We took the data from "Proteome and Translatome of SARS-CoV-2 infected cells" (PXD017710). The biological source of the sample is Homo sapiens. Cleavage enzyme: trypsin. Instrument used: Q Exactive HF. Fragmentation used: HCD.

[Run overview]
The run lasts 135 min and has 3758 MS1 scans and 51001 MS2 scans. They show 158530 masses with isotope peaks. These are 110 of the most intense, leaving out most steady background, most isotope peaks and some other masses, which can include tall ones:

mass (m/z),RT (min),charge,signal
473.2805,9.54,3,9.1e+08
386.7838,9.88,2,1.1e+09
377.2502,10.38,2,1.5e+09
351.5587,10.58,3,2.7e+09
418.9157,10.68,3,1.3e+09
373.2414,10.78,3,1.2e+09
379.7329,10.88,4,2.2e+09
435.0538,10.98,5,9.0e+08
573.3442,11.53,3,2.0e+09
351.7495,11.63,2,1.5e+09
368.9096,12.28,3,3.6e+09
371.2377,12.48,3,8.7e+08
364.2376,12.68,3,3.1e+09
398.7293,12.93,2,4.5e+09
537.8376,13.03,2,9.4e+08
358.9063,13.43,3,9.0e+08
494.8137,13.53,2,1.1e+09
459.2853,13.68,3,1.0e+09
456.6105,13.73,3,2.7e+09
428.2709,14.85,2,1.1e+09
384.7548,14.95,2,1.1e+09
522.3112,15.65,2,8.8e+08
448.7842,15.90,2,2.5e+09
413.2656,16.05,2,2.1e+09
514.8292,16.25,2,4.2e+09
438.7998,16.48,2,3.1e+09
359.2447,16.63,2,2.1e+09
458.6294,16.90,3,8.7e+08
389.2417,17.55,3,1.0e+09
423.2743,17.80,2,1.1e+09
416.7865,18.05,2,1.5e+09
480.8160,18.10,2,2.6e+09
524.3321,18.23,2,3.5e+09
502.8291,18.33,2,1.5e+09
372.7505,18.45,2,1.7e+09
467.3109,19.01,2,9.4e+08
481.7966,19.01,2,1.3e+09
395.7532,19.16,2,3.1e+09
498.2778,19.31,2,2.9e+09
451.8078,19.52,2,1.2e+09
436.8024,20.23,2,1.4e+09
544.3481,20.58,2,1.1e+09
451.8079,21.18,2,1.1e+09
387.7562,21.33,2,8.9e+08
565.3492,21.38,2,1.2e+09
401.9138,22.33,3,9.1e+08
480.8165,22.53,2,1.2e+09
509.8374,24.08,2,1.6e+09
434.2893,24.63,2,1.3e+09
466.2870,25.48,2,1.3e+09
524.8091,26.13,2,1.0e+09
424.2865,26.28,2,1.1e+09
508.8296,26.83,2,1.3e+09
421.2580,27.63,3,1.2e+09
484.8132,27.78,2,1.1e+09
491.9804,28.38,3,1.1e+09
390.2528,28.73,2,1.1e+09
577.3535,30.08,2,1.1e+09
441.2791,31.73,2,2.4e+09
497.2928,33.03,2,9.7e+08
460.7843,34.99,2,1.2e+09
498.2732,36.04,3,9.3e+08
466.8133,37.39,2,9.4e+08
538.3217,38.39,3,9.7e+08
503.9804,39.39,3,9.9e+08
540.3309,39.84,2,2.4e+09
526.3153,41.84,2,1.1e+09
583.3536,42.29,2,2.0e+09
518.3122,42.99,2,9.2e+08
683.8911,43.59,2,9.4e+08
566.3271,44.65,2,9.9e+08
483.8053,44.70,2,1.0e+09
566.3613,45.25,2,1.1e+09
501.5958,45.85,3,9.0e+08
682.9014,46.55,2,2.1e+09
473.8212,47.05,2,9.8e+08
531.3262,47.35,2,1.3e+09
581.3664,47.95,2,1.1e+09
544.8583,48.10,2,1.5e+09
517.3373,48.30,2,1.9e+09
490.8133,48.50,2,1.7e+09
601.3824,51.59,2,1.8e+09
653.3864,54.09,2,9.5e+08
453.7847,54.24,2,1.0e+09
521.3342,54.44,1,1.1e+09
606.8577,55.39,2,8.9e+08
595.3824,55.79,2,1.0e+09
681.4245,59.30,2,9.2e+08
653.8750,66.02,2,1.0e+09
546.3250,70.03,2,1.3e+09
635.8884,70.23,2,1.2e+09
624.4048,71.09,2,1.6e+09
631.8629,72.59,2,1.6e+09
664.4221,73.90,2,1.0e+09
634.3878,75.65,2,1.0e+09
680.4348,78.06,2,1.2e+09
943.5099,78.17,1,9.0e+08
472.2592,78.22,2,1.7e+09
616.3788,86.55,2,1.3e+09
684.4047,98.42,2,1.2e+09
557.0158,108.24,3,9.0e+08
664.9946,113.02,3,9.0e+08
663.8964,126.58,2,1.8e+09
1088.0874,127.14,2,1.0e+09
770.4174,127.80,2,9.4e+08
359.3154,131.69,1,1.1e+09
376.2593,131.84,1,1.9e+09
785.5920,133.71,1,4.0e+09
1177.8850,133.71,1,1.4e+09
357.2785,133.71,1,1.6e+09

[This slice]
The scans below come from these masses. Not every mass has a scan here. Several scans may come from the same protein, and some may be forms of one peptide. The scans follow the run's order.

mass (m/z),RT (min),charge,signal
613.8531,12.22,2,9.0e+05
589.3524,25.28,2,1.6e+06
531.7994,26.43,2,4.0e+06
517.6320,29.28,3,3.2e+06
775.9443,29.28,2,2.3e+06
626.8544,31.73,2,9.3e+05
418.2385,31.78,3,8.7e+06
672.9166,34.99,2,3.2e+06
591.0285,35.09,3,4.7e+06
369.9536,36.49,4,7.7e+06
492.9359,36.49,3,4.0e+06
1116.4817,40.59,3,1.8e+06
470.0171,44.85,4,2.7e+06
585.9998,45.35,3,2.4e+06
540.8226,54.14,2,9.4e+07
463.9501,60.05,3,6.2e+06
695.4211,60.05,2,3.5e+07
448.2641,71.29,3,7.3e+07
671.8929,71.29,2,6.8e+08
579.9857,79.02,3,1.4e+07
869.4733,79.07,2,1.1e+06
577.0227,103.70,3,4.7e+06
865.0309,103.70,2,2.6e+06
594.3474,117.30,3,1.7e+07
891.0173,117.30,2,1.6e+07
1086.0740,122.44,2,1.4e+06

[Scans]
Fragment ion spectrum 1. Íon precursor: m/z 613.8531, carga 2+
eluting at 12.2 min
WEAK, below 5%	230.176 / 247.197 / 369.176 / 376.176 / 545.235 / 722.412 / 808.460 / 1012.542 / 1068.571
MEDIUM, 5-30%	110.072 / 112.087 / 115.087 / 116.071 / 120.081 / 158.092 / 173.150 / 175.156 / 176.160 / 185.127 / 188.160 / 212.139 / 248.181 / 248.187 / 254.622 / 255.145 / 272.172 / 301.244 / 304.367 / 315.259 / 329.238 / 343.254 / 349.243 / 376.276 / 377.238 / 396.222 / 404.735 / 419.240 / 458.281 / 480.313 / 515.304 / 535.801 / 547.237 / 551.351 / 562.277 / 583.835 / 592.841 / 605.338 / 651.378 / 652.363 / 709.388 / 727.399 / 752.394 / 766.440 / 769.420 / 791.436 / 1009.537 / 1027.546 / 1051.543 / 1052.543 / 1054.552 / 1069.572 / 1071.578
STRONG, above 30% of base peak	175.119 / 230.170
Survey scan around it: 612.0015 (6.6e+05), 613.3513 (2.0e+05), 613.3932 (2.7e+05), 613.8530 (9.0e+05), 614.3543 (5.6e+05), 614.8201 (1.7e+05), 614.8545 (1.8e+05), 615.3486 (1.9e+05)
Identified fragments: 110.072 -> imm H; 112.087 -> imm R-NH3; 120.081 -> imm F; 158.092 -> y1-NH3; 175.119 -> y1; 230.170 -> intact tag; 255.145 -> y2-NH3; 272.172 -> y2; 301.244 -> a1; 329.238 -> b1; 396.222 -> b5-NH3^2; 404.735 -> b5^2; 419.240 -> y3; 458.281 -> b2; 515.304 -> b3; 605.338 -> parent-NH3^2; 652.363 -> b4; 752.394 -> y6-NH3; 769.420 -> y6; 791.436 -> b5-NH3; 808.460 -> b5
Possible identities: {"[TMT6plex]-VEGHRFPR": "very high"}

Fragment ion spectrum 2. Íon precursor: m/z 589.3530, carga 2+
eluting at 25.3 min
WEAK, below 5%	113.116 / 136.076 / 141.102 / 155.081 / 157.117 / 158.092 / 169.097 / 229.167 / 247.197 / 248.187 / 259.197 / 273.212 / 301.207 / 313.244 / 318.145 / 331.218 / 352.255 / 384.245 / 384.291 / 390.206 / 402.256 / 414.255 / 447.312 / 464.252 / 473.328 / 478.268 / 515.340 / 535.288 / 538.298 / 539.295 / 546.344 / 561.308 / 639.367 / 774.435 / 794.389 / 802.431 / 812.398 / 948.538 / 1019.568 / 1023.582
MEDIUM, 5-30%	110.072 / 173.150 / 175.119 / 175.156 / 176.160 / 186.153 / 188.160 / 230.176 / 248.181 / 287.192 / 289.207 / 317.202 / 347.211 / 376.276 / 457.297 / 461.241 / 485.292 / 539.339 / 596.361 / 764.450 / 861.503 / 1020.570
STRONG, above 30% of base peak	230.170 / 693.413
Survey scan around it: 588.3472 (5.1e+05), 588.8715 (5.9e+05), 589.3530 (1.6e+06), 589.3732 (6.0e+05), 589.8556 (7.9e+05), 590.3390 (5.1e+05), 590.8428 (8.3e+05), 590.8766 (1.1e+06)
Identified fragments: 136.076 -> imm Y; 230.170 -> intact tag; 289.207 -> a1; 317.202 -> b1; 318.145 -> internal PGY; 347.211 -> y4^2; 376.276 -> y1; 414.255 -> b2; 457.297 -> a3; 485.292 -> b3; 539.339 -> y2; 596.361 -> y3; 639.367 -> b5; 693.413 -> y4; 764.450 -> y5; 774.435 -> a6; 802.431 -> b6; 861.503 -> y6
Possible identities: {"[TMT6plex]-SPAPGYK[TMT6plex]": "very high"}

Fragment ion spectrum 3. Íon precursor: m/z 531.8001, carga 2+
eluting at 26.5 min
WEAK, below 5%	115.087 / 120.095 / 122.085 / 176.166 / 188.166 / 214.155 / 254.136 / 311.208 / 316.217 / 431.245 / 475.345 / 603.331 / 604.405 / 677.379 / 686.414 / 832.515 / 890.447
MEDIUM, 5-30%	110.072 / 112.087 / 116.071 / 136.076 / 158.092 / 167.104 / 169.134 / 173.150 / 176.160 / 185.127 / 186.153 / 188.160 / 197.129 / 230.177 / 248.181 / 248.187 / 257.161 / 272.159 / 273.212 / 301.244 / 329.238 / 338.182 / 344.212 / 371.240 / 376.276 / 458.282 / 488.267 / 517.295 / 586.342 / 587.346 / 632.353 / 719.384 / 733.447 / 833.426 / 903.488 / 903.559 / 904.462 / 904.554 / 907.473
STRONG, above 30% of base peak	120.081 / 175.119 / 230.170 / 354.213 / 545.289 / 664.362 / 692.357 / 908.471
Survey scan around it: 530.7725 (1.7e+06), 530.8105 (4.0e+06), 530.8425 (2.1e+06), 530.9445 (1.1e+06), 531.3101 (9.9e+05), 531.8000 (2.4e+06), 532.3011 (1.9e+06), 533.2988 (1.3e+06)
Identified fragments: 112.087 -> imm R-NH3; 120.081 -> imm F; 158.092 -> y1-NH3; 175.119 -> y1; 230.170 -> intact tag; 257.161 -> y2-NH3; 316.217 -> a1; 344.212 -> b1; 354.213 -> y3-NH3; 371.240 -> y3; 431.245 -> b2; 488.267 -> b3; 517.295 -> a4; 545.289 -> b4; 632.353 -> y6; 664.362 -> a5; 692.357 -> b5; 719.384 -> y7
Possible identities: {"[TMT6plex]-NSGGFPVR": "very high"}

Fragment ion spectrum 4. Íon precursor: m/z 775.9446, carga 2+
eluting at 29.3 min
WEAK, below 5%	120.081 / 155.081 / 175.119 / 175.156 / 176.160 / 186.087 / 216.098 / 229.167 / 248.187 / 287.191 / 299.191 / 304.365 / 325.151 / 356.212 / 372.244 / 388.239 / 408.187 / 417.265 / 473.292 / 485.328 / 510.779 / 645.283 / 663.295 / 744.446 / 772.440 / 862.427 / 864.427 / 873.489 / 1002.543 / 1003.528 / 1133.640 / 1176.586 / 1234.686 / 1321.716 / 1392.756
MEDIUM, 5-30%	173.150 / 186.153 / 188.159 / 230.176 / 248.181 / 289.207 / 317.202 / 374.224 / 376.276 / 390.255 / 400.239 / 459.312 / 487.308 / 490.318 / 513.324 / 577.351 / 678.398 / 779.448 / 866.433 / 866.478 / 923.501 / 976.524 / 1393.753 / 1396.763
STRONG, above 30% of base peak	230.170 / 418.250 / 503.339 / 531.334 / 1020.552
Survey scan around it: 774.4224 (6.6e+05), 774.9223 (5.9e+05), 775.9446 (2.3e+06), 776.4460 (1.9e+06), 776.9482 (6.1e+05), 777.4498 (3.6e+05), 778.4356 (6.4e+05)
Identified fragments: 155.081 -> internal PG; 230.170 -> intact tag; 289.207 -> a1; 317.202 -> b1; 376.276 -> y1; 390.255 -> a2; 400.239 -> b2-H2O; 418.250 -> b2; 473.292 -> y2-NH3; 490.318 -> y2; 503.339 -> a3; 510.779 -> y8^2; 513.324 -> b3-H2O; 531.334 -> b3; 577.351 -> y3; 678.398 -> y4; 744.446 -> a6; 772.440 -> b6; 779.448 -> y5; 866.478 -> y6; 873.489 -> b7; 923.501 -> y7; 1002.543 -> y8-H2O; 1003.528 -> y8-NH3; 1020.552 -> y8; 1133.640 -> y9; 1234.686 -> y10
Possible identities: {"[TMT6plex]-STLPGSTTSNK[TMT6plex]": "very high"}

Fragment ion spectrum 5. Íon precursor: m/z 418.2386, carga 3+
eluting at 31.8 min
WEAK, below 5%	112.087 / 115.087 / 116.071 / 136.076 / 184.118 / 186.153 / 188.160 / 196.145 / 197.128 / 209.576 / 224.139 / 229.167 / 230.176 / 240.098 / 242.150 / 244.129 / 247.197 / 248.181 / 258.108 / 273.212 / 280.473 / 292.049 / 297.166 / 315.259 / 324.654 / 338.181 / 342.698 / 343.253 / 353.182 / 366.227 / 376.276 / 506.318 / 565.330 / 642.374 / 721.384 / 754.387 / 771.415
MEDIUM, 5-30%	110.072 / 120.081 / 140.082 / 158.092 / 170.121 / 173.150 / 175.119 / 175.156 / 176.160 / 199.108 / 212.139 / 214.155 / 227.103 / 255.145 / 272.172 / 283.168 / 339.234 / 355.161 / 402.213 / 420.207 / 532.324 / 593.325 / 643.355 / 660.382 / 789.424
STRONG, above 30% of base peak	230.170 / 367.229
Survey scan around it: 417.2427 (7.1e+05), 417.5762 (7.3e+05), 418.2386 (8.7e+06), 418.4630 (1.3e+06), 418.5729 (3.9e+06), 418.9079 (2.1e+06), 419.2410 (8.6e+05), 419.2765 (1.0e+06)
Identified fragments: 110.072 -> imm H; 112.087 -> imm R-NH3; 120.081 -> imm F; 158.092 -> y1-NH3; 175.119 -> y1; 184.118 -> b1^2; 199.108 -> internal PE-CO; 214.155 -> internal QI-CO; 227.103 -> internal PE; 230.170 -> intact tag; 240.098 -> internal EQ-H2O; 242.150 -> internal QI; 255.145 -> y2-NH3; 258.108 -> internal EQ; 272.172 -> y2; 297.166 -> b3^2; 339.234 -> a1; 355.161 -> internal PEQ; 367.229 -> b1; 402.213 -> y3-NH3; 532.324 -> y4; 565.330 -> a3; 593.325 -> b3; 643.355 -> y5-NH3; 660.382 -> y5; 721.384 -> b4; 771.415 -> y6-H2O; 789.424 -> y6
Possible identities: {"[TMT6plex]-HPEQIFPR": "very high"}

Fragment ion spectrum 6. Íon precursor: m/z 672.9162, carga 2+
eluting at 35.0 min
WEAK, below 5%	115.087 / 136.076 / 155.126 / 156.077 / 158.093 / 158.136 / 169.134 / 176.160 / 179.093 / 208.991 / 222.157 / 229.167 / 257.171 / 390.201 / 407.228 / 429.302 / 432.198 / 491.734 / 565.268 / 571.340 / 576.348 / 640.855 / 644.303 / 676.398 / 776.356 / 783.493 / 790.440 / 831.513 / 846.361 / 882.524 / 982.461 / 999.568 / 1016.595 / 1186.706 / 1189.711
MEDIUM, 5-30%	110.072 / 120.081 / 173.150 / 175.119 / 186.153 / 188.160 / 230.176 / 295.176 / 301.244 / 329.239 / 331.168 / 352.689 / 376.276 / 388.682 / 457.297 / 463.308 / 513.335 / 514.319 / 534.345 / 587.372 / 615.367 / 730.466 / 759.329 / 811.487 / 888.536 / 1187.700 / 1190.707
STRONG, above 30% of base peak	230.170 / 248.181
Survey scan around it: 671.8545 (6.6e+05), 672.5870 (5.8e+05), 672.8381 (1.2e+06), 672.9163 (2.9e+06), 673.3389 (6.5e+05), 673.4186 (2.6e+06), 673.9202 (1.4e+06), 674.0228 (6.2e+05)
Identified fragments: 230.170 -> intact tag; 301.244 -> a1; 329.239 -> b1; 376.276 -> y1; 429.302 -> a2; 457.297 -> b2; 463.308 -> y2; 514.319 -> b3; 534.345 -> y3; 587.372 -> a4; 615.367 -> b4; 730.466 -> y5; 783.493 -> a6; 811.487 -> b6; 831.513 -> y6; 882.524 -> b7; 888.536 -> y7; 999.568 -> y8-NH3; 1016.595 -> y8
Possible identities: {"[TMT6plex]-VQGTPVASK[TMT6plex]": "very high"}

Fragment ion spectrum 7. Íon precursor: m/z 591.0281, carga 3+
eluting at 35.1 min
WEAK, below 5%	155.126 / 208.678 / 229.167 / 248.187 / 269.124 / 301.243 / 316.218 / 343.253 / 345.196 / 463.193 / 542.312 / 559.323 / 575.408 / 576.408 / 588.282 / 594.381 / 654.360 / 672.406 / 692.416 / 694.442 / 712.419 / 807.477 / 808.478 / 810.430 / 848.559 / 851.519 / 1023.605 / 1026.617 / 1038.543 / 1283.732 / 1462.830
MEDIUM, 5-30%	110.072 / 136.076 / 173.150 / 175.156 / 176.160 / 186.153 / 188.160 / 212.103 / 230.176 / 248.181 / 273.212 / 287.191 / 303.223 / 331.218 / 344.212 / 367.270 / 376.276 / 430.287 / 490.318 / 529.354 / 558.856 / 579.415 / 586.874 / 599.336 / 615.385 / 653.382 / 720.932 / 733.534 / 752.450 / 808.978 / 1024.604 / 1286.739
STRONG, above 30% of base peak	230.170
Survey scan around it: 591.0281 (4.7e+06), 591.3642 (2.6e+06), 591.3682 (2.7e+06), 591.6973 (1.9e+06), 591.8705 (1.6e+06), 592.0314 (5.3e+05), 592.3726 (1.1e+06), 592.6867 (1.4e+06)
Identified fragments: 230.170 -> intact tag; 269.124 -> internal PNG; 303.223 -> a1; 331.218 -> b1; 367.270 -> y2^2; 376.276 -> y1; 542.312 -> b3; 586.874 -> y6^2; 599.336 -> b4; 615.385 -> y7^2; 672.406 -> y8^2; 712.419 -> y9-NH3^2; 720.932 -> y9^2; 733.534 -> y2; 810.430 -> b6; 848.559 -> y3; 1038.543 -> b8
Possible identities: {"[TMT6plex]-TPNGPNIDK[TMT6plex]K[TMT6plex]": "very high"}

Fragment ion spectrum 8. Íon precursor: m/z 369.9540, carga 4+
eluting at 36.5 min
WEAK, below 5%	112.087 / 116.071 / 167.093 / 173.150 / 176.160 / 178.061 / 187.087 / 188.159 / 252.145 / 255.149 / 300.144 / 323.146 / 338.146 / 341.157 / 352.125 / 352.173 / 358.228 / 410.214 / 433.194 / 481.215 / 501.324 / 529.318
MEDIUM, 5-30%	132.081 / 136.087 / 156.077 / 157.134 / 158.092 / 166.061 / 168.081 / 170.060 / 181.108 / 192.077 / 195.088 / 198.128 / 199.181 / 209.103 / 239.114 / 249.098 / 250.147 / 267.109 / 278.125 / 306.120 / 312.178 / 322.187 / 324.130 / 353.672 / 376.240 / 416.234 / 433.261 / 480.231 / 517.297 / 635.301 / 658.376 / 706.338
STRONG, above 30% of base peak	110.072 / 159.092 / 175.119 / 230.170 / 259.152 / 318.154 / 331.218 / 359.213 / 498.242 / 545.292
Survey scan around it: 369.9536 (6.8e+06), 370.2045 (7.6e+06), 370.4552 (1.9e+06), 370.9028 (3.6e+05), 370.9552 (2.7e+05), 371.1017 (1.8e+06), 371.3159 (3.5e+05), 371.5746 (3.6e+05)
Identified fragments: 110.072 -> imm H; 112.087 -> imm R-NH3; 158.092 -> y1-NH3; 159.092 -> imm W; 167.093 -> internal GH-CO; 175.119 -> y1; 181.108 -> internal AH-CO; 195.088 -> internal GH; 209.103 -> internal AH; 230.170 -> intact tag; 239.114 -> internal HE-CO; 249.098 -> internal HE-H2O; 267.109 -> internal HE; 306.120 -> internal HEG-H2O; 312.178 -> y2; 318.154 -> y5^2; 322.187 -> internal LAH; 324.130 -> internal HEG; 331.218 -> a1; 338.146 -> internal AHE; 352.173 -> y3-NH3; 353.672 -> y6^2; 359.213 -> b1; 410.214 -> y7^2; 480.231 -> y4-H2O; 481.215 -> y4-NH3; 498.242 -> y4; 517.297 -> a2; 545.292 -> b2; 635.301 -> y5; 658.376 -> b3; 706.338 -> y6
Possible identities: {"[TMT6plex]-EWLLAHEGHR": "very high"}

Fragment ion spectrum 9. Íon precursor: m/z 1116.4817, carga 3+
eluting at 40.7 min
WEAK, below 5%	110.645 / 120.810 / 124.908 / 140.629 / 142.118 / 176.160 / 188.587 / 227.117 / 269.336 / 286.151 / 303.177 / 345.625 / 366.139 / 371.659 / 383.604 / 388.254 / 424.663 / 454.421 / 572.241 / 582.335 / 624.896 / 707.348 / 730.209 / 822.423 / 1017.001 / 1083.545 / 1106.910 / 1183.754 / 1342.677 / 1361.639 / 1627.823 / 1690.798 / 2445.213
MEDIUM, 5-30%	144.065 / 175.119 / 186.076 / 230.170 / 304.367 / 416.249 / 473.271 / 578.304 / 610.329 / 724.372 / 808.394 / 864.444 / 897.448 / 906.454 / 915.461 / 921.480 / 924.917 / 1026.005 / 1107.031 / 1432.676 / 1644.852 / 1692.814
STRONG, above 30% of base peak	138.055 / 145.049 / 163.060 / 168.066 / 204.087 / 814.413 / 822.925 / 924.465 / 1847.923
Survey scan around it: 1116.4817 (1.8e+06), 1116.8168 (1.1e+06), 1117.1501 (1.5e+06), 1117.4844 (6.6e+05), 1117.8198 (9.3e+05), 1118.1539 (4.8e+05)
Identified fragments: 138.055 -> HexNAc fragment; 144.065 -> HexNAc fragment; 168.066 -> HexNAc-2H2O; 175.119 -> y1; 186.076 -> HexNAc-H2O; 204.087 -> HexNAc; 230.170 -> intact tag; 286.151 -> y2-NH3; 303.177 -> y2; 366.139 -> HexHexNAc; 388.254 -> a1; 416.249 -> b1; 473.271 -> b2; 578.304 -> y4; 582.335 -> a3; 610.329 -> b3; 707.348 -> y5; 724.372 -> b4; 808.394 -> y6; 822.925 -> Y0^2; 921.480 -> y7; 924.465 -> Y1^2; 1026.005 -> Y2^2; 1107.031 -> Y3^2; 1342.677 -> b9; 1644.852 -> Y0; 1847.923 -> Y1
Possible identities: {"[TMT6plex]-WGHN[Glycan:HexNAc2Hex8]ITEFQQR": "high"}

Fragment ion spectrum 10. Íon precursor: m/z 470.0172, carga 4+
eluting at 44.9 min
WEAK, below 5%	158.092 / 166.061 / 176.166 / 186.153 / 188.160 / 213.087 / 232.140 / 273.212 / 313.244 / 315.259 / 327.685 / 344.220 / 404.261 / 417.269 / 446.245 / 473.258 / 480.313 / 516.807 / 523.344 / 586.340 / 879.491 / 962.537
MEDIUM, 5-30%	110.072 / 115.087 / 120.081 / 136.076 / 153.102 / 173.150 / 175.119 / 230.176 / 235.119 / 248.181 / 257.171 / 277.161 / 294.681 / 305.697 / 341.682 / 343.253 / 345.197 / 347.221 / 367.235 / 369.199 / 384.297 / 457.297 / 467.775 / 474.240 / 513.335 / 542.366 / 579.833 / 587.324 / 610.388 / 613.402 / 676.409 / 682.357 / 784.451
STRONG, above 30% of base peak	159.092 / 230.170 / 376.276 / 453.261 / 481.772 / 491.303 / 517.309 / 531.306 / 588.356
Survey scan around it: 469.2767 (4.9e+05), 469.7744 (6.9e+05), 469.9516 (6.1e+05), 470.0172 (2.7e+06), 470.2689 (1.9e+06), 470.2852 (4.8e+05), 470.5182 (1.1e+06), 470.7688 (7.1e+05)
Identified fragments: 110.072 -> imm H; 213.087 -> internal PD; 230.170 -> intact tag; 294.681 -> y3^2; 347.221 -> b4^2; 376.276 -> y1; 453.261 -> b6^2; 473.258 -> b7-NH3^2; 480.313 -> b2; 481.772 -> b7^2; 491.303 -> y2; 531.306 -> b8^2; 579.833 -> b9^2; 588.356 -> y3; 676.409 -> b4-NH3; 962.537 -> b7
Possible identities: {"[TMT6plex]-HLGRPDGVPMPDK[TMT6plex]": "very high"}

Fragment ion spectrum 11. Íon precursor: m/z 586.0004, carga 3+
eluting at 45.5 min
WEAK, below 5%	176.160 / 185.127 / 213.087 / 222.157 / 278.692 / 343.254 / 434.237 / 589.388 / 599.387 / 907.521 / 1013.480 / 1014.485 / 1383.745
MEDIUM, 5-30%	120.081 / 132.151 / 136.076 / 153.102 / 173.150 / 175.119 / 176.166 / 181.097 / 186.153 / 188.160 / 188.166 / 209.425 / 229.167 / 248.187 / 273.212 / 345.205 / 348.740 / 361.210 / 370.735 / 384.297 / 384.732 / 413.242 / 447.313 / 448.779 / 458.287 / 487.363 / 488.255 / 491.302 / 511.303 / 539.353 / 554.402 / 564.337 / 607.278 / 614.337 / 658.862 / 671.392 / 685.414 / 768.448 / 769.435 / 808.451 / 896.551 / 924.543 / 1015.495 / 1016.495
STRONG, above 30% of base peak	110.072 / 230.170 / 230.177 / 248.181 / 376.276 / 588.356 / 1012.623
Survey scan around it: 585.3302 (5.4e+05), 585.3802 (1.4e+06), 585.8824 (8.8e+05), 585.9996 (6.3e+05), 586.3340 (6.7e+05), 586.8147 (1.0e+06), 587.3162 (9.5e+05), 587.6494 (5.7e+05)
Against scan 10, the neutral mass is about 121.06 Da lighter. The peaks in common include that scan's y1, y2 and y3.
Identified fragments: 230.170 -> intact tag; 278.692 -> b3^2; 343.254 -> b1; 376.276 -> y1; 384.732 -> b5^2; 413.242 -> b6^2; 491.302 -> y2; 511.303 -> b8^2; 539.353 -> b3-NH3; 588.356 -> y3; 671.392 -> y4-CH4SO; 768.448 -> y5-CH4SO; 808.451 -> b6-NH3; 896.551 -> a7; 907.521 -> b7-NH3; 924.543 -> b7
Possible identities: {"[TMT6plex]-LGRPDGVPM[Oxidation]PDK[TMT6plex]": "very high"}

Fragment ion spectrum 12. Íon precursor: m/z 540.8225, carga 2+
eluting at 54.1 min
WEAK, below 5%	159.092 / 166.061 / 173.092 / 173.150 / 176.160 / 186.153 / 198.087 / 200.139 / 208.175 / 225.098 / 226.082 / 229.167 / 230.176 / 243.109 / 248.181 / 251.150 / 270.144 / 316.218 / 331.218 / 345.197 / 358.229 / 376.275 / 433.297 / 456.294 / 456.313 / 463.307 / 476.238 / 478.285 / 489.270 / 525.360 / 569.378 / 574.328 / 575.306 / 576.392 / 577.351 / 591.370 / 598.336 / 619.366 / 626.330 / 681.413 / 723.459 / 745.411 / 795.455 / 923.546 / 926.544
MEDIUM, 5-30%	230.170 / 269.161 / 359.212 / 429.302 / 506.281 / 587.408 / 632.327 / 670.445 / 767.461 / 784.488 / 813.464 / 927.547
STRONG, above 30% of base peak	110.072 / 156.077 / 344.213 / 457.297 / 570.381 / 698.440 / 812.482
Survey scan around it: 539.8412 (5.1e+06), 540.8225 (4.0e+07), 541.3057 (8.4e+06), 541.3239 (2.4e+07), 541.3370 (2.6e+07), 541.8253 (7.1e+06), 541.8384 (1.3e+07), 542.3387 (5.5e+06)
Identified fragments: 110.072 -> imm H; 156.077 -> y1; 230.170 -> intact tag; 243.109 -> internal QN; 251.150 -> y2-H2O; 269.161 -> y2; 316.218 -> a1; 344.213 -> b1; 429.302 -> a2; 457.297 -> b2; 570.381 -> b3; 670.445 -> a4; 681.413 -> b4-NH3; 698.440 -> b4; 784.488 -> a5; 795.455 -> b5-NH3; 812.482 -> b5
Possible identities: {"[TMT6plex]-NLLQNIH": "very high"}

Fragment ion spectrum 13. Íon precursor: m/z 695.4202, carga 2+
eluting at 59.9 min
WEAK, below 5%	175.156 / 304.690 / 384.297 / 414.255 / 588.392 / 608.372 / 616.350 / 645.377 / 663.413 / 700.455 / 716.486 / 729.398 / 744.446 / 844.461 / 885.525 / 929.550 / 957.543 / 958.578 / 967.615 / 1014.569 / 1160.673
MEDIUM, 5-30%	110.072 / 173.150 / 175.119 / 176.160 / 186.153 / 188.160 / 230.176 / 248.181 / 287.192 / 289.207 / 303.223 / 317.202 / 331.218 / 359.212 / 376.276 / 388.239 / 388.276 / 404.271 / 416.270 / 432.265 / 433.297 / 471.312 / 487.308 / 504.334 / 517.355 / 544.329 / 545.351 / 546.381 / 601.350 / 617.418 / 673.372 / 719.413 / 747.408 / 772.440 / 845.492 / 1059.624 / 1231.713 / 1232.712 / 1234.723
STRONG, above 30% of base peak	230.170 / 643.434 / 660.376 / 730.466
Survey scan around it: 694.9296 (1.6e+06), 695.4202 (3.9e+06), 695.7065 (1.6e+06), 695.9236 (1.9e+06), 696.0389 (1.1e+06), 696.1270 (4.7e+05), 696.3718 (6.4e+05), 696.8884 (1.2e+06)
Identified fragments: 230.170 -> intact tag; 303.223 -> a1; 331.218 -> b1; 376.276 -> y1; 404.271 -> a2; 414.255 -> b2-H2O; 416.270 -> y2-NH3; 432.265 -> b2; 433.297 -> y2; 517.355 -> a3; 545.351 -> b3; 546.381 -> y3; 643.434 -> y4; 660.376 -> b4; 719.413 -> a5; 729.398 -> b5-H2O; 730.466 -> y5; 747.408 -> b5; 844.461 -> b6; 845.492 -> y6; 929.550 -> a7; 957.543 -> b7; 958.578 -> y7; 1014.569 -> b8; 1059.624 -> y8
Possible identities: {"[TMT6plex]-TTLDSPLGK[TMT6plex]": "very high"}

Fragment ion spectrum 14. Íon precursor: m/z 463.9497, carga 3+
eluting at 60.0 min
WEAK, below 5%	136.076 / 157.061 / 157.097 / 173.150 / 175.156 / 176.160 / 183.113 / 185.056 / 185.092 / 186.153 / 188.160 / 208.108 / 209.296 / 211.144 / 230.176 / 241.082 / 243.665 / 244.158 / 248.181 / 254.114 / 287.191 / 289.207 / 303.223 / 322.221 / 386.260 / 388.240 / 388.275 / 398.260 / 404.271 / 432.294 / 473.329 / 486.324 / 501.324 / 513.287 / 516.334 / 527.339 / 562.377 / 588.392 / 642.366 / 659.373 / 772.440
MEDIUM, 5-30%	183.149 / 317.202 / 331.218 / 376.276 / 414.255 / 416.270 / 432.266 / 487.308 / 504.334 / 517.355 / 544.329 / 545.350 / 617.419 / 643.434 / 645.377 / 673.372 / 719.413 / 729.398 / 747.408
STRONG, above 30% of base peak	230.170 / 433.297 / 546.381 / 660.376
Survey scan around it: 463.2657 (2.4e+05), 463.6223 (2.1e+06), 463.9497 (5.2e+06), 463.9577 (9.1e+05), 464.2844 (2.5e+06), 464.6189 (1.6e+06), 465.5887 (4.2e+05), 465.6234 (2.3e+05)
Same neutral mass as scan 13, at another charge and at about the same time. Shared peaks include that scan's b2, b3, b4, b5, y1, y2, y3 and y4.
Identified fragments: 157.097 -> internal SP-CO; 183.149 -> internal PL-CO; 185.092 -> internal SP; 211.144 -> internal PL; 230.170 -> intact tag; 303.223 -> a1; 322.221 -> y4^2; 331.218 -> b1; 376.276 -> y1; 404.271 -> a2; 414.255 -> b2-H2O; 416.270 -> y2-NH3; 432.266 -> b2; 433.297 -> y2; 517.355 -> a3; 527.339 -> b3-H2O; 545.350 -> b3; 546.381 -> y3; 642.366 -> b4-H2O; 643.434 -> y4; 660.376 -> b4; 719.413 -> a5; 729.398 -> b5-H2O; 747.408 -> b5
Possible identities: {"[TMT6plex]-TTLDSPLGK[TMT6plex]": "very high"}

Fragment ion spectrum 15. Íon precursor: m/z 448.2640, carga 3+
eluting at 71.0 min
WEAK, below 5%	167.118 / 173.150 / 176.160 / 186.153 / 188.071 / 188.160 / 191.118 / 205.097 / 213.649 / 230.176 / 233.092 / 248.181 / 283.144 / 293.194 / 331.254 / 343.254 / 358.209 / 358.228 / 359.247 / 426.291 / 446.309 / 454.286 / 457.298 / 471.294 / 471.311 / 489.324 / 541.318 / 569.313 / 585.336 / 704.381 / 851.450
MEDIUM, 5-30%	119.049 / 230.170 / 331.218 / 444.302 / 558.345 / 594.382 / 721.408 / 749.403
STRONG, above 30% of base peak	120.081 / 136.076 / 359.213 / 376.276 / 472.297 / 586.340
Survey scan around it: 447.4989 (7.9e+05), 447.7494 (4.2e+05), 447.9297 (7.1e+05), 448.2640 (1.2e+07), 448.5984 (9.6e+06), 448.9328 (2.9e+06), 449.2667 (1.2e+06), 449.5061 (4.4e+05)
Identified fragments: 120.081 -> imm F; 136.076 -> imm Y; 230.170 -> intact tag; 331.218 -> a1; 359.213 -> b1; 359.247 -> y1-NH3; 376.276 -> y1; 444.302 -> a2; 454.286 -> b2-H2O; 472.297 -> b2; 558.345 -> a3; 569.313 -> b3-NH3; 586.340 -> b3; 594.382 -> y3; 721.408 -> a4; 749.403 -> b4
Possible identities: {"[TMT6plex]-ELNYFAK[TMT6plex]": "high"}

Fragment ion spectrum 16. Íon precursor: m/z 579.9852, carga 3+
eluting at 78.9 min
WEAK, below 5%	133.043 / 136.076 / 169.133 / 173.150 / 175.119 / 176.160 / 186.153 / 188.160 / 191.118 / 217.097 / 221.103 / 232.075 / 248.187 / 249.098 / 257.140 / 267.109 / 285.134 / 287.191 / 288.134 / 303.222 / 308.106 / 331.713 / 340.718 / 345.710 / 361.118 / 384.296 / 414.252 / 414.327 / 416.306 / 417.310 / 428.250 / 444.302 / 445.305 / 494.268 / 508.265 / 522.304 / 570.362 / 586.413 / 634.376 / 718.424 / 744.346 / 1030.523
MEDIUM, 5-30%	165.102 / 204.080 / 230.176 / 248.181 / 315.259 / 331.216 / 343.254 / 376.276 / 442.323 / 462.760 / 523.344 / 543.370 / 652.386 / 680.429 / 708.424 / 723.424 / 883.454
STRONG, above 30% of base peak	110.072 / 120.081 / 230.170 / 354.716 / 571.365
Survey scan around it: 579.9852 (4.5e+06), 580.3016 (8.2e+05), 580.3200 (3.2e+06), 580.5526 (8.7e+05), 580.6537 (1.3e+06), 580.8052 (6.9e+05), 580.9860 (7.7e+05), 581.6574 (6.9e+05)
Identified fragments: 110.072 -> imm H; 120.081 -> imm F; 133.043 -> imm C(cam); 204.080 -> internal C[Carbamidomethyl]A-CO; 230.170 -> intact tag; 232.075 -> internal C[Carbamidomethyl]A; 249.098 -> internal EH-H2O; 257.140 -> internal HF-CO; 267.109 -> internal EH; 285.134 -> internal HF; 308.106 -> internal FC[Carbamidomethyl]; 315.259 -> a1; 343.254 -> b1; 345.710 -> b4-H2O^2; 354.716 -> b4^2; 361.118 -> internal C[Carbamidomethyl]AE; 376.276 -> y1; 414.327 -> a2; 428.250 -> b5^2; 442.323 -> b2; 508.265 -> b6^2; 523.344 -> y2; 543.370 -> a3; 571.365 -> b3; 634.376 -> y3-H2O; 652.386 -> y3; 680.429 -> a4; 708.424 -> b4; 723.424 -> y4; 883.454 -> y5; 1030.523 -> y6
Possible identities: {"[TMT6plex]-LVEHFC[Carbamidomethyl]AEFK[TMT6plex]": "very high"}

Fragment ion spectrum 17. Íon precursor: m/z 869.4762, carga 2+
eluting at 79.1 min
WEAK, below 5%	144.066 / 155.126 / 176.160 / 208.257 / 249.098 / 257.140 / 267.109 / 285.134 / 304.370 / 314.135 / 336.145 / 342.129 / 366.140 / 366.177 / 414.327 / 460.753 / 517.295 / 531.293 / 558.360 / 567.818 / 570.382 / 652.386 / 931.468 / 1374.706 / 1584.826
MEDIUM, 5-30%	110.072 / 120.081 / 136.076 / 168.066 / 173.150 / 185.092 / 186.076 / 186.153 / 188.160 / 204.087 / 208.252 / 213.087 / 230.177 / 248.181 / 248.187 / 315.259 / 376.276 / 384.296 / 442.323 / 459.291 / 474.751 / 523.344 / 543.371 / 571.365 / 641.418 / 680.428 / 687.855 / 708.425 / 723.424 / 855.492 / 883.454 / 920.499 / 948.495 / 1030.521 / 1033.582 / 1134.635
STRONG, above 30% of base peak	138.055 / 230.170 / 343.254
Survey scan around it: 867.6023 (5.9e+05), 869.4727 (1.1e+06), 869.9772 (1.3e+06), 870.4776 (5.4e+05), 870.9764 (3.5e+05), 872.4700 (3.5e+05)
The same neutral mass as scan 16, at another charge and at about the same time. Shared peaks include scan 16's b3, b4, y1, y2, y3, y4, y5 and y6.
Identified fragments: 110.072 -> imm H; 120.081 -> imm F; 230.170 -> intact tag; 315.259 -> a1; 343.254 -> b1; 366.177 -> internal VEH; 376.276 -> y1; 414.327 -> a2; 442.323 -> b2; 523.344 -> y2; 543.371 -> a3; 571.365 -> b3; 652.386 -> y3; 680.428 -> a4; 708.425 -> b4; 723.424 -> y4; 855.492 -> b5; 883.454 -> y5; 1030.521 -> y6
Possible identities: {"[TMT6plex]-LVEHFC[Carbamidomethyl]AEFK[TMT6plex]": "very high"}

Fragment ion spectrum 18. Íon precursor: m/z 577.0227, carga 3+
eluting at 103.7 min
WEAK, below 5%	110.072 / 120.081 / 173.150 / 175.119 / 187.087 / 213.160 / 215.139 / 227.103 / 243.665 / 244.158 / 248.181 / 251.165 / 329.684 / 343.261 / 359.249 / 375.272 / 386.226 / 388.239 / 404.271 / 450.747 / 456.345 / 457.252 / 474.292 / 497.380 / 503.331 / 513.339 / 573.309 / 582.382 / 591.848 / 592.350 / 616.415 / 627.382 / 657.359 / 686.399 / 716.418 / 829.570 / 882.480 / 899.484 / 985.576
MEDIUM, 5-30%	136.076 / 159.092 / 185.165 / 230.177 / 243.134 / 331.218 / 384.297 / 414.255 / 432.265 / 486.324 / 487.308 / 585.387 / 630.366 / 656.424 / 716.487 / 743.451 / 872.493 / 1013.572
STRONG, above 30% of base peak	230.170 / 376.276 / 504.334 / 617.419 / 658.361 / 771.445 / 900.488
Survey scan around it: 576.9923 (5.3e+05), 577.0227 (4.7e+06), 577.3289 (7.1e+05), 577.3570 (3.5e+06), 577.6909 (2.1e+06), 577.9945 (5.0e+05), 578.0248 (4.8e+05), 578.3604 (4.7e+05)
Identified fragments: 185.165 -> internal IV-CO; 213.160 -> internal IV; 215.139 -> internal EL-CO; 227.103 -> internal PE; 230.170 -> intact tag; 243.134 -> internal EL; 244.158 -> y2-NH3^2; 331.218 -> b1; 359.249 -> y1-NH3; 376.276 -> y1; 404.271 -> a2; 414.255 -> b2-H2O; 432.265 -> b2; 486.324 -> y2-H2O; 487.308 -> y2-NH3; 504.334 -> y2; 617.419 -> y3; 630.366 -> a4; 658.361 -> b4; 716.487 -> y4; 743.451 -> a5; 771.445 -> b5; 829.570 -> y5; 872.493 -> a6; 882.480 -> b6-H2O; 900.488 -> b6; 985.576 -> a7; 1013.572 -> b7
Possible identities: {"[TMT6plex]-TTPELEIVLQK[TMT6plex]": "very high"}

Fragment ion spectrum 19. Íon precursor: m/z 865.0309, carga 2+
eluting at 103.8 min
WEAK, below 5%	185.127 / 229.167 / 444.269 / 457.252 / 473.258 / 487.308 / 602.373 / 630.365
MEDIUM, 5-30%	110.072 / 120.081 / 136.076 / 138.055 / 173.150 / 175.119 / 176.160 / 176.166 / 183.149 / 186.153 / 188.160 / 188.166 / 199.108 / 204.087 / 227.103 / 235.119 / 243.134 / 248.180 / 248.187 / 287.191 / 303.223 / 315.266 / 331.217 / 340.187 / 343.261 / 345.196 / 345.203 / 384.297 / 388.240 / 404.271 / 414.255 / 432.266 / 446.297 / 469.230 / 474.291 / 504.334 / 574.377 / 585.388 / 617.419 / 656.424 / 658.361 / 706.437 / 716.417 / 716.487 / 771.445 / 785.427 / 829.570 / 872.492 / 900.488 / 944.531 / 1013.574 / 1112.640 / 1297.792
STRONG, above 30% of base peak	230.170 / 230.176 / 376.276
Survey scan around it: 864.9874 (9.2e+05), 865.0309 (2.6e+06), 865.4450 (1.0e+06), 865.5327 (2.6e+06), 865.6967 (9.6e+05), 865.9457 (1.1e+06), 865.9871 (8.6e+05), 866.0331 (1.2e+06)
Same neutral mass as scan 18, in a different charge state and at about the same time. The peaks in common include scan 18's b5, b6, b7, y1, y2, y3, y4 and y5.
Identified fragments: 230.170 -> intact tag; 303.223 -> a1; 331.217 -> b1; 340.187 -> internal PEL; 376.276 -> y1; 404.271 -> a2; 414.255 -> b2-H2O; 432.266 -> b2; 469.230 -> internal PELE; 487.308 -> y2-NH3; 504.334 -> y2; 617.419 -> y3; 630.365 -> a4; 658.361 -> b4; 716.487 -> y4; 771.445 -> b5; 829.570 -> y5; 872.492 -> a6; 900.488 -> b6; 1013.574 -> b7; 1112.640 -> b8; 1297.792 -> y9
Possible identities: {"[TMT6plex]-TTPELEIVLQK[TMT6plex]": "very high"}
Looks chimeric with: [TMT6plex]-PFLELDTNLPANR (2+, m/z 864.98): 175.119 -> y1; 457.252 -> y4; 474.291 -> b2; 716.417 -> b4; 785.427 -> y7; 944.531 -> b6

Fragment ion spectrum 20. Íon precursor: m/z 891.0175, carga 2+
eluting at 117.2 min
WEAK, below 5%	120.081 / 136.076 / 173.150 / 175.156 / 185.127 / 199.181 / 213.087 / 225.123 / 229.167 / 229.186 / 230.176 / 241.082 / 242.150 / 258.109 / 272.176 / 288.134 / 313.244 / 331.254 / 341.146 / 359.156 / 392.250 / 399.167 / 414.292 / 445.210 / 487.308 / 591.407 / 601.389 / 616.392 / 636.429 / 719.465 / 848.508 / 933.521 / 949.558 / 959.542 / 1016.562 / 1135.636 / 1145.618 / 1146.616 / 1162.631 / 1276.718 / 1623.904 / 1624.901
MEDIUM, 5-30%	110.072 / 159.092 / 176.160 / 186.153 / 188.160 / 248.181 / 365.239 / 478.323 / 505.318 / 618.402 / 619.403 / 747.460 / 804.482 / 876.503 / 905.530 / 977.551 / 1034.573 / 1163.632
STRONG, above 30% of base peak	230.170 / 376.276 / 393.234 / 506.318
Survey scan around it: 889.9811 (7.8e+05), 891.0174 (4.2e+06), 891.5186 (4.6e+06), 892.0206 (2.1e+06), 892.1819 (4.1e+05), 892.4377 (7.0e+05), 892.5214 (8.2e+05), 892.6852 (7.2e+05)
Identified fragments: 136.076 -> imm Y; 159.092 -> imm W; 230.170 -> intact tag; 242.150 -> internal LQ; 258.109 -> internal QE; 288.134 -> internal TW; 341.146 -> internal QET-H2O; 359.156 -> internal QET; 365.239 -> a1; 376.276 -> y1; 393.234 -> b1; 478.323 -> a2; 487.308 -> y2-H2O; 505.318 -> y2; 506.318 -> b2; 591.407 -> a3; 601.389 -> b3-H2O; 618.402 -> y3; 619.403 -> b3; 719.465 -> a4; 747.460 -> b4; 804.482 -> y4; 848.508 -> a5; 876.503 -> b5; 905.530 -> y5; 949.558 -> a6; 959.542 -> b6-H2O; 977.551 -> b6; 1016.562 -> y6-H2O; 1034.573 -> y6; 1135.636 -> a7; 1145.618 -> b7-H2O; 1146.616 -> b7-H2O+i; 1162.631 -> y7; 1163.632 -> b7; 1276.718 -> b8
Possible identities: {"[TMT6plex]-YLLQETWLEK[TMT6plex]": "very high"}

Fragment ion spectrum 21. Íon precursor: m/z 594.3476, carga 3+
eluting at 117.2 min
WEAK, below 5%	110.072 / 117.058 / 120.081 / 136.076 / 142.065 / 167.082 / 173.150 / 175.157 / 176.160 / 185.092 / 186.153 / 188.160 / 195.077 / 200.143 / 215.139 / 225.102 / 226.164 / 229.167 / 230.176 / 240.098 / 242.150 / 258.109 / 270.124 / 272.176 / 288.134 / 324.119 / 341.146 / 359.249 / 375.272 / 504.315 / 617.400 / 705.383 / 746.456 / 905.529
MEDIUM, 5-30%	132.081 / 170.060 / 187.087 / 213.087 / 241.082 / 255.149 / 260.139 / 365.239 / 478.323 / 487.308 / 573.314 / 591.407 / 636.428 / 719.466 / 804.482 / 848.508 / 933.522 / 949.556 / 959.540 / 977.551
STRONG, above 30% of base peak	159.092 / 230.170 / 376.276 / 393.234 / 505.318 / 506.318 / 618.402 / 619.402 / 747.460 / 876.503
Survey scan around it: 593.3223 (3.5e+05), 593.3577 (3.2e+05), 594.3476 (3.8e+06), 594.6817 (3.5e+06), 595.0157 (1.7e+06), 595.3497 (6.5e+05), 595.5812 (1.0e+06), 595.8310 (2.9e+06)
Same neutral mass as scan 20, at another charge and at about the same time. Recurring here: that scan's b4, b5, b6, y1, y2, y3, y4 and y5.
Identified fragments: 136.076 -> imm Y; 159.092 -> imm W; 230.170 -> intact tag; 240.098 -> internal QE-H2O; 242.150 -> internal LQ; 258.109 -> internal QE; 260.139 -> internal TW-CO; 270.124 -> internal TW-H2O; 288.134 -> internal TW; 359.249 -> y1-NH3; 365.239 -> a1; 376.276 -> y1; 393.234 -> b1; 478.323 -> a2; 487.308 -> y2-H2O; 505.318 -> y2; 506.318 -> b2; 591.407 -> a3; 618.402 -> y3; 619.402 -> b3; 719.466 -> a4; 747.460 -> b4; 804.482 -> y4; 848.508 -> a5; 876.503 -> b5; 905.529 -> y5; 949.556 -> a6; 959.540 -> b6-H2O; 977.551 -> b6
Possible identities: {"[TMT6plex]-YLLQETWLEK[TMT6plex]": "very high"}

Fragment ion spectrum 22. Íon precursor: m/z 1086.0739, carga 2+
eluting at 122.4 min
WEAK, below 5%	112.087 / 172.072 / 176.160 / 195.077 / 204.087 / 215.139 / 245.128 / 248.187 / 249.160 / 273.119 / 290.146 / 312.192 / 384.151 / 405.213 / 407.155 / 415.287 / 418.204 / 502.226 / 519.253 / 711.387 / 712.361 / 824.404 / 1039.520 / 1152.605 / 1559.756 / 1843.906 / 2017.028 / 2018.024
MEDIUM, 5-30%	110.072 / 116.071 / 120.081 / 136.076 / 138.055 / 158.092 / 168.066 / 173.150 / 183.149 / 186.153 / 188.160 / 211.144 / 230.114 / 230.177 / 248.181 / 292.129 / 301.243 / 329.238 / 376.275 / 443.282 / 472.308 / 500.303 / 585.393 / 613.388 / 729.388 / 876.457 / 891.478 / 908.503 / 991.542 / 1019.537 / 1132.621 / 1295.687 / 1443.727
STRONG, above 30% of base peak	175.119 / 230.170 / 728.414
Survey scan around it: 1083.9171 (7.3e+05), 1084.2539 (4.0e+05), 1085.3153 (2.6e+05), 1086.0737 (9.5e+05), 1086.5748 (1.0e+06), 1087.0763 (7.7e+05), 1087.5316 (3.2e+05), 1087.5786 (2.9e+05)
Identified fragments: 112.087 -> imm R-NH3; 120.081 -> imm F; 136.076 -> imm Y; 158.092 -> y1-NH3; 172.072 -> internal NG; 175.119 -> y1; 183.149 -> internal PI-CO; 211.144 -> internal PI; 215.139 -> internal IT; 230.114 -> internal TQ; 230.170 -> intact tag; 245.128 -> internal FP; 273.119 -> y2-NH3; 290.146 -> y2; 292.129 -> internal YQ; 301.243 -> a1; 312.192 -> internal PIT; 329.238 -> b1; 405.213 -> internal YQL; 407.155 -> internal DYQ; 415.287 -> a2; 418.204 -> y3; 443.282 -> b2; 472.308 -> a3; 500.303 -> b3; 502.226 -> y4-NH3; 519.253 -> y4; 585.393 -> a4; 613.388 -> b4; 711.387 -> b5-NH3; 712.361 -> y6-NH3; 728.414 -> b5; 729.388 -> y6; 876.457 -> y7; 891.478 -> b6; 991.542 -> a7; 1019.537 -> b7; 1039.520 -> y8; 1132.621 -> b8; 1152.605 -> y9; 1295.687 -> b9; 1443.727 -> y11
Possible identities: {"[TMT6plex]-VNGIDYQLYFPITQDR": "very high"}

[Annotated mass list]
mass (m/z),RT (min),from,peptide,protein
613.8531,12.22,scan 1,[TMT6plex]-VEGHRFPR,ACY1
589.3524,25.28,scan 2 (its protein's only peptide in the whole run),[TMT6plex]-SPAPGYK[TMT6plex],ZNF668 (rests on one peptide)
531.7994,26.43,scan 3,[TMT6plex]-NSGGFPVR,ELP1
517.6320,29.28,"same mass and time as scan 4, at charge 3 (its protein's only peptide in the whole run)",[TMT6plex]-STLPGSTTSNK[TMT6plex],TNRC6B (rests on one peptide)
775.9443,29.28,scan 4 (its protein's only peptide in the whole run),[TMT6plex]-STLPGSTTSNK[TMT6plex],TNRC6B (rests on one peptide)
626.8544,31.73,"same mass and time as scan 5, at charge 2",[TMT6plex]-HPEQIFPR,MRPS9
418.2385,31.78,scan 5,[TMT6plex]-HPEQIFPR,MRPS9
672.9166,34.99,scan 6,[TMT6plex]-VQGTPVASK[TMT6plex],DIMT1
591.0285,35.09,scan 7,[TMT6plex]-TPNGPNIDK[TMT6plex]K[TMT6plex],HSPH1
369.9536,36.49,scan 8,[TMT6plex]-EWLLAHEGHR,MGMT
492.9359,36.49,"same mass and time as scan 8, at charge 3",[TMT6plex]-EWLLAHEGHR,MGMT
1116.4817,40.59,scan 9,[TMT6plex]-WGHN[Glycan:HexNAc2Hex8]ITEFQQR,ERO1A
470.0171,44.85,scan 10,[TMT6plex]-HLGRPDGVPMPDK[TMT6plex],PGK1 (or a close relative)
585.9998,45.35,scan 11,[TMT6plex]-LGRPDGVPM[Oxidation]PDK[TMT6plex],PGK1 (or a close relative)
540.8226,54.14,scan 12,[TMT6plex]-NLLQNIH,ERO1A
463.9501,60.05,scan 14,[TMT6plex]-TTLDSPLGK[TMT6plex],MGMT
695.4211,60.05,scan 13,[TMT6plex]-TTLDSPLGK[TMT6plex],MGMT
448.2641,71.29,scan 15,[TMT6plex]-ELNYFAK[TMT6plex],PGK1
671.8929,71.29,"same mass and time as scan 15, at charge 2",[TMT6plex]-ELNYFAK[TMT6plex],PGK1
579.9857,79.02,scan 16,[TMT6plex]-LVEHFC[Carbamidomethyl]AEFK[TMT6plex],HSPH1
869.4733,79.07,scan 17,[TMT6plex]-LVEHFC[Carbamidomethyl]AEFK[TMT6plex],HSPH1
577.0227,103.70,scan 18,[TMT6plex]-TTPELEIVLQK[TMT6plex],ELP1
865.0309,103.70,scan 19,[TMT6plex]-TTPELEIVLQK[TMT6plex],ELP1
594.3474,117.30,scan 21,[TMT6plex]-YLLQETWLEK[TMT6plex],ERO1A
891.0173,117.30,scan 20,[TMT6plex]-YLLQETWLEK[TMT6plex],ERO1A
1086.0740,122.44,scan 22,[TMT6plex]-VNGIDYQLYFPITQDR,MRPS9

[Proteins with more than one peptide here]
- Scans 3, 18 and 19: 2 peptides of Elongator complex protein 1 (ELP1, O95163). These scans cover residues 595-602 and 847-857 of its 1332 residues.
- Scans 5 and 22: 2 peptides of Small ribosomal subunit protein uS9m (MRPS9, P82933). These scans cover residues 127-134 and 295-310 of its 396 residues.
- Scans 7, 16 and 17: 2 peptides of Heat shock protein 105 kDa (HSPH1, Q92598). These scans cover residues 240-249 and 815-824 of its 858 residues.
- Scans 8, 13 and 14: 2 peptides of Methylated-DNA--protein-cysteine methyltransferase (MGMT, P16455). These scans cover residues 10-18 and 166-175 of its 207 residues.
- Scans 9, 12, 20 and 21: 3 peptides of ERO1-like protein alpha (ERO1A, Q96HE7). These scans cover residues 266-275, 277-287 and 462-468 of its 468 residues.
- Scans 10, 11 and 15: 3 peptides of Phosphoglycerate kinase 1 (PGK1, P00558). These scans cover residues 63-75 and 193-199 of its 417 residues. 2 of the peptides could also come from a close relative.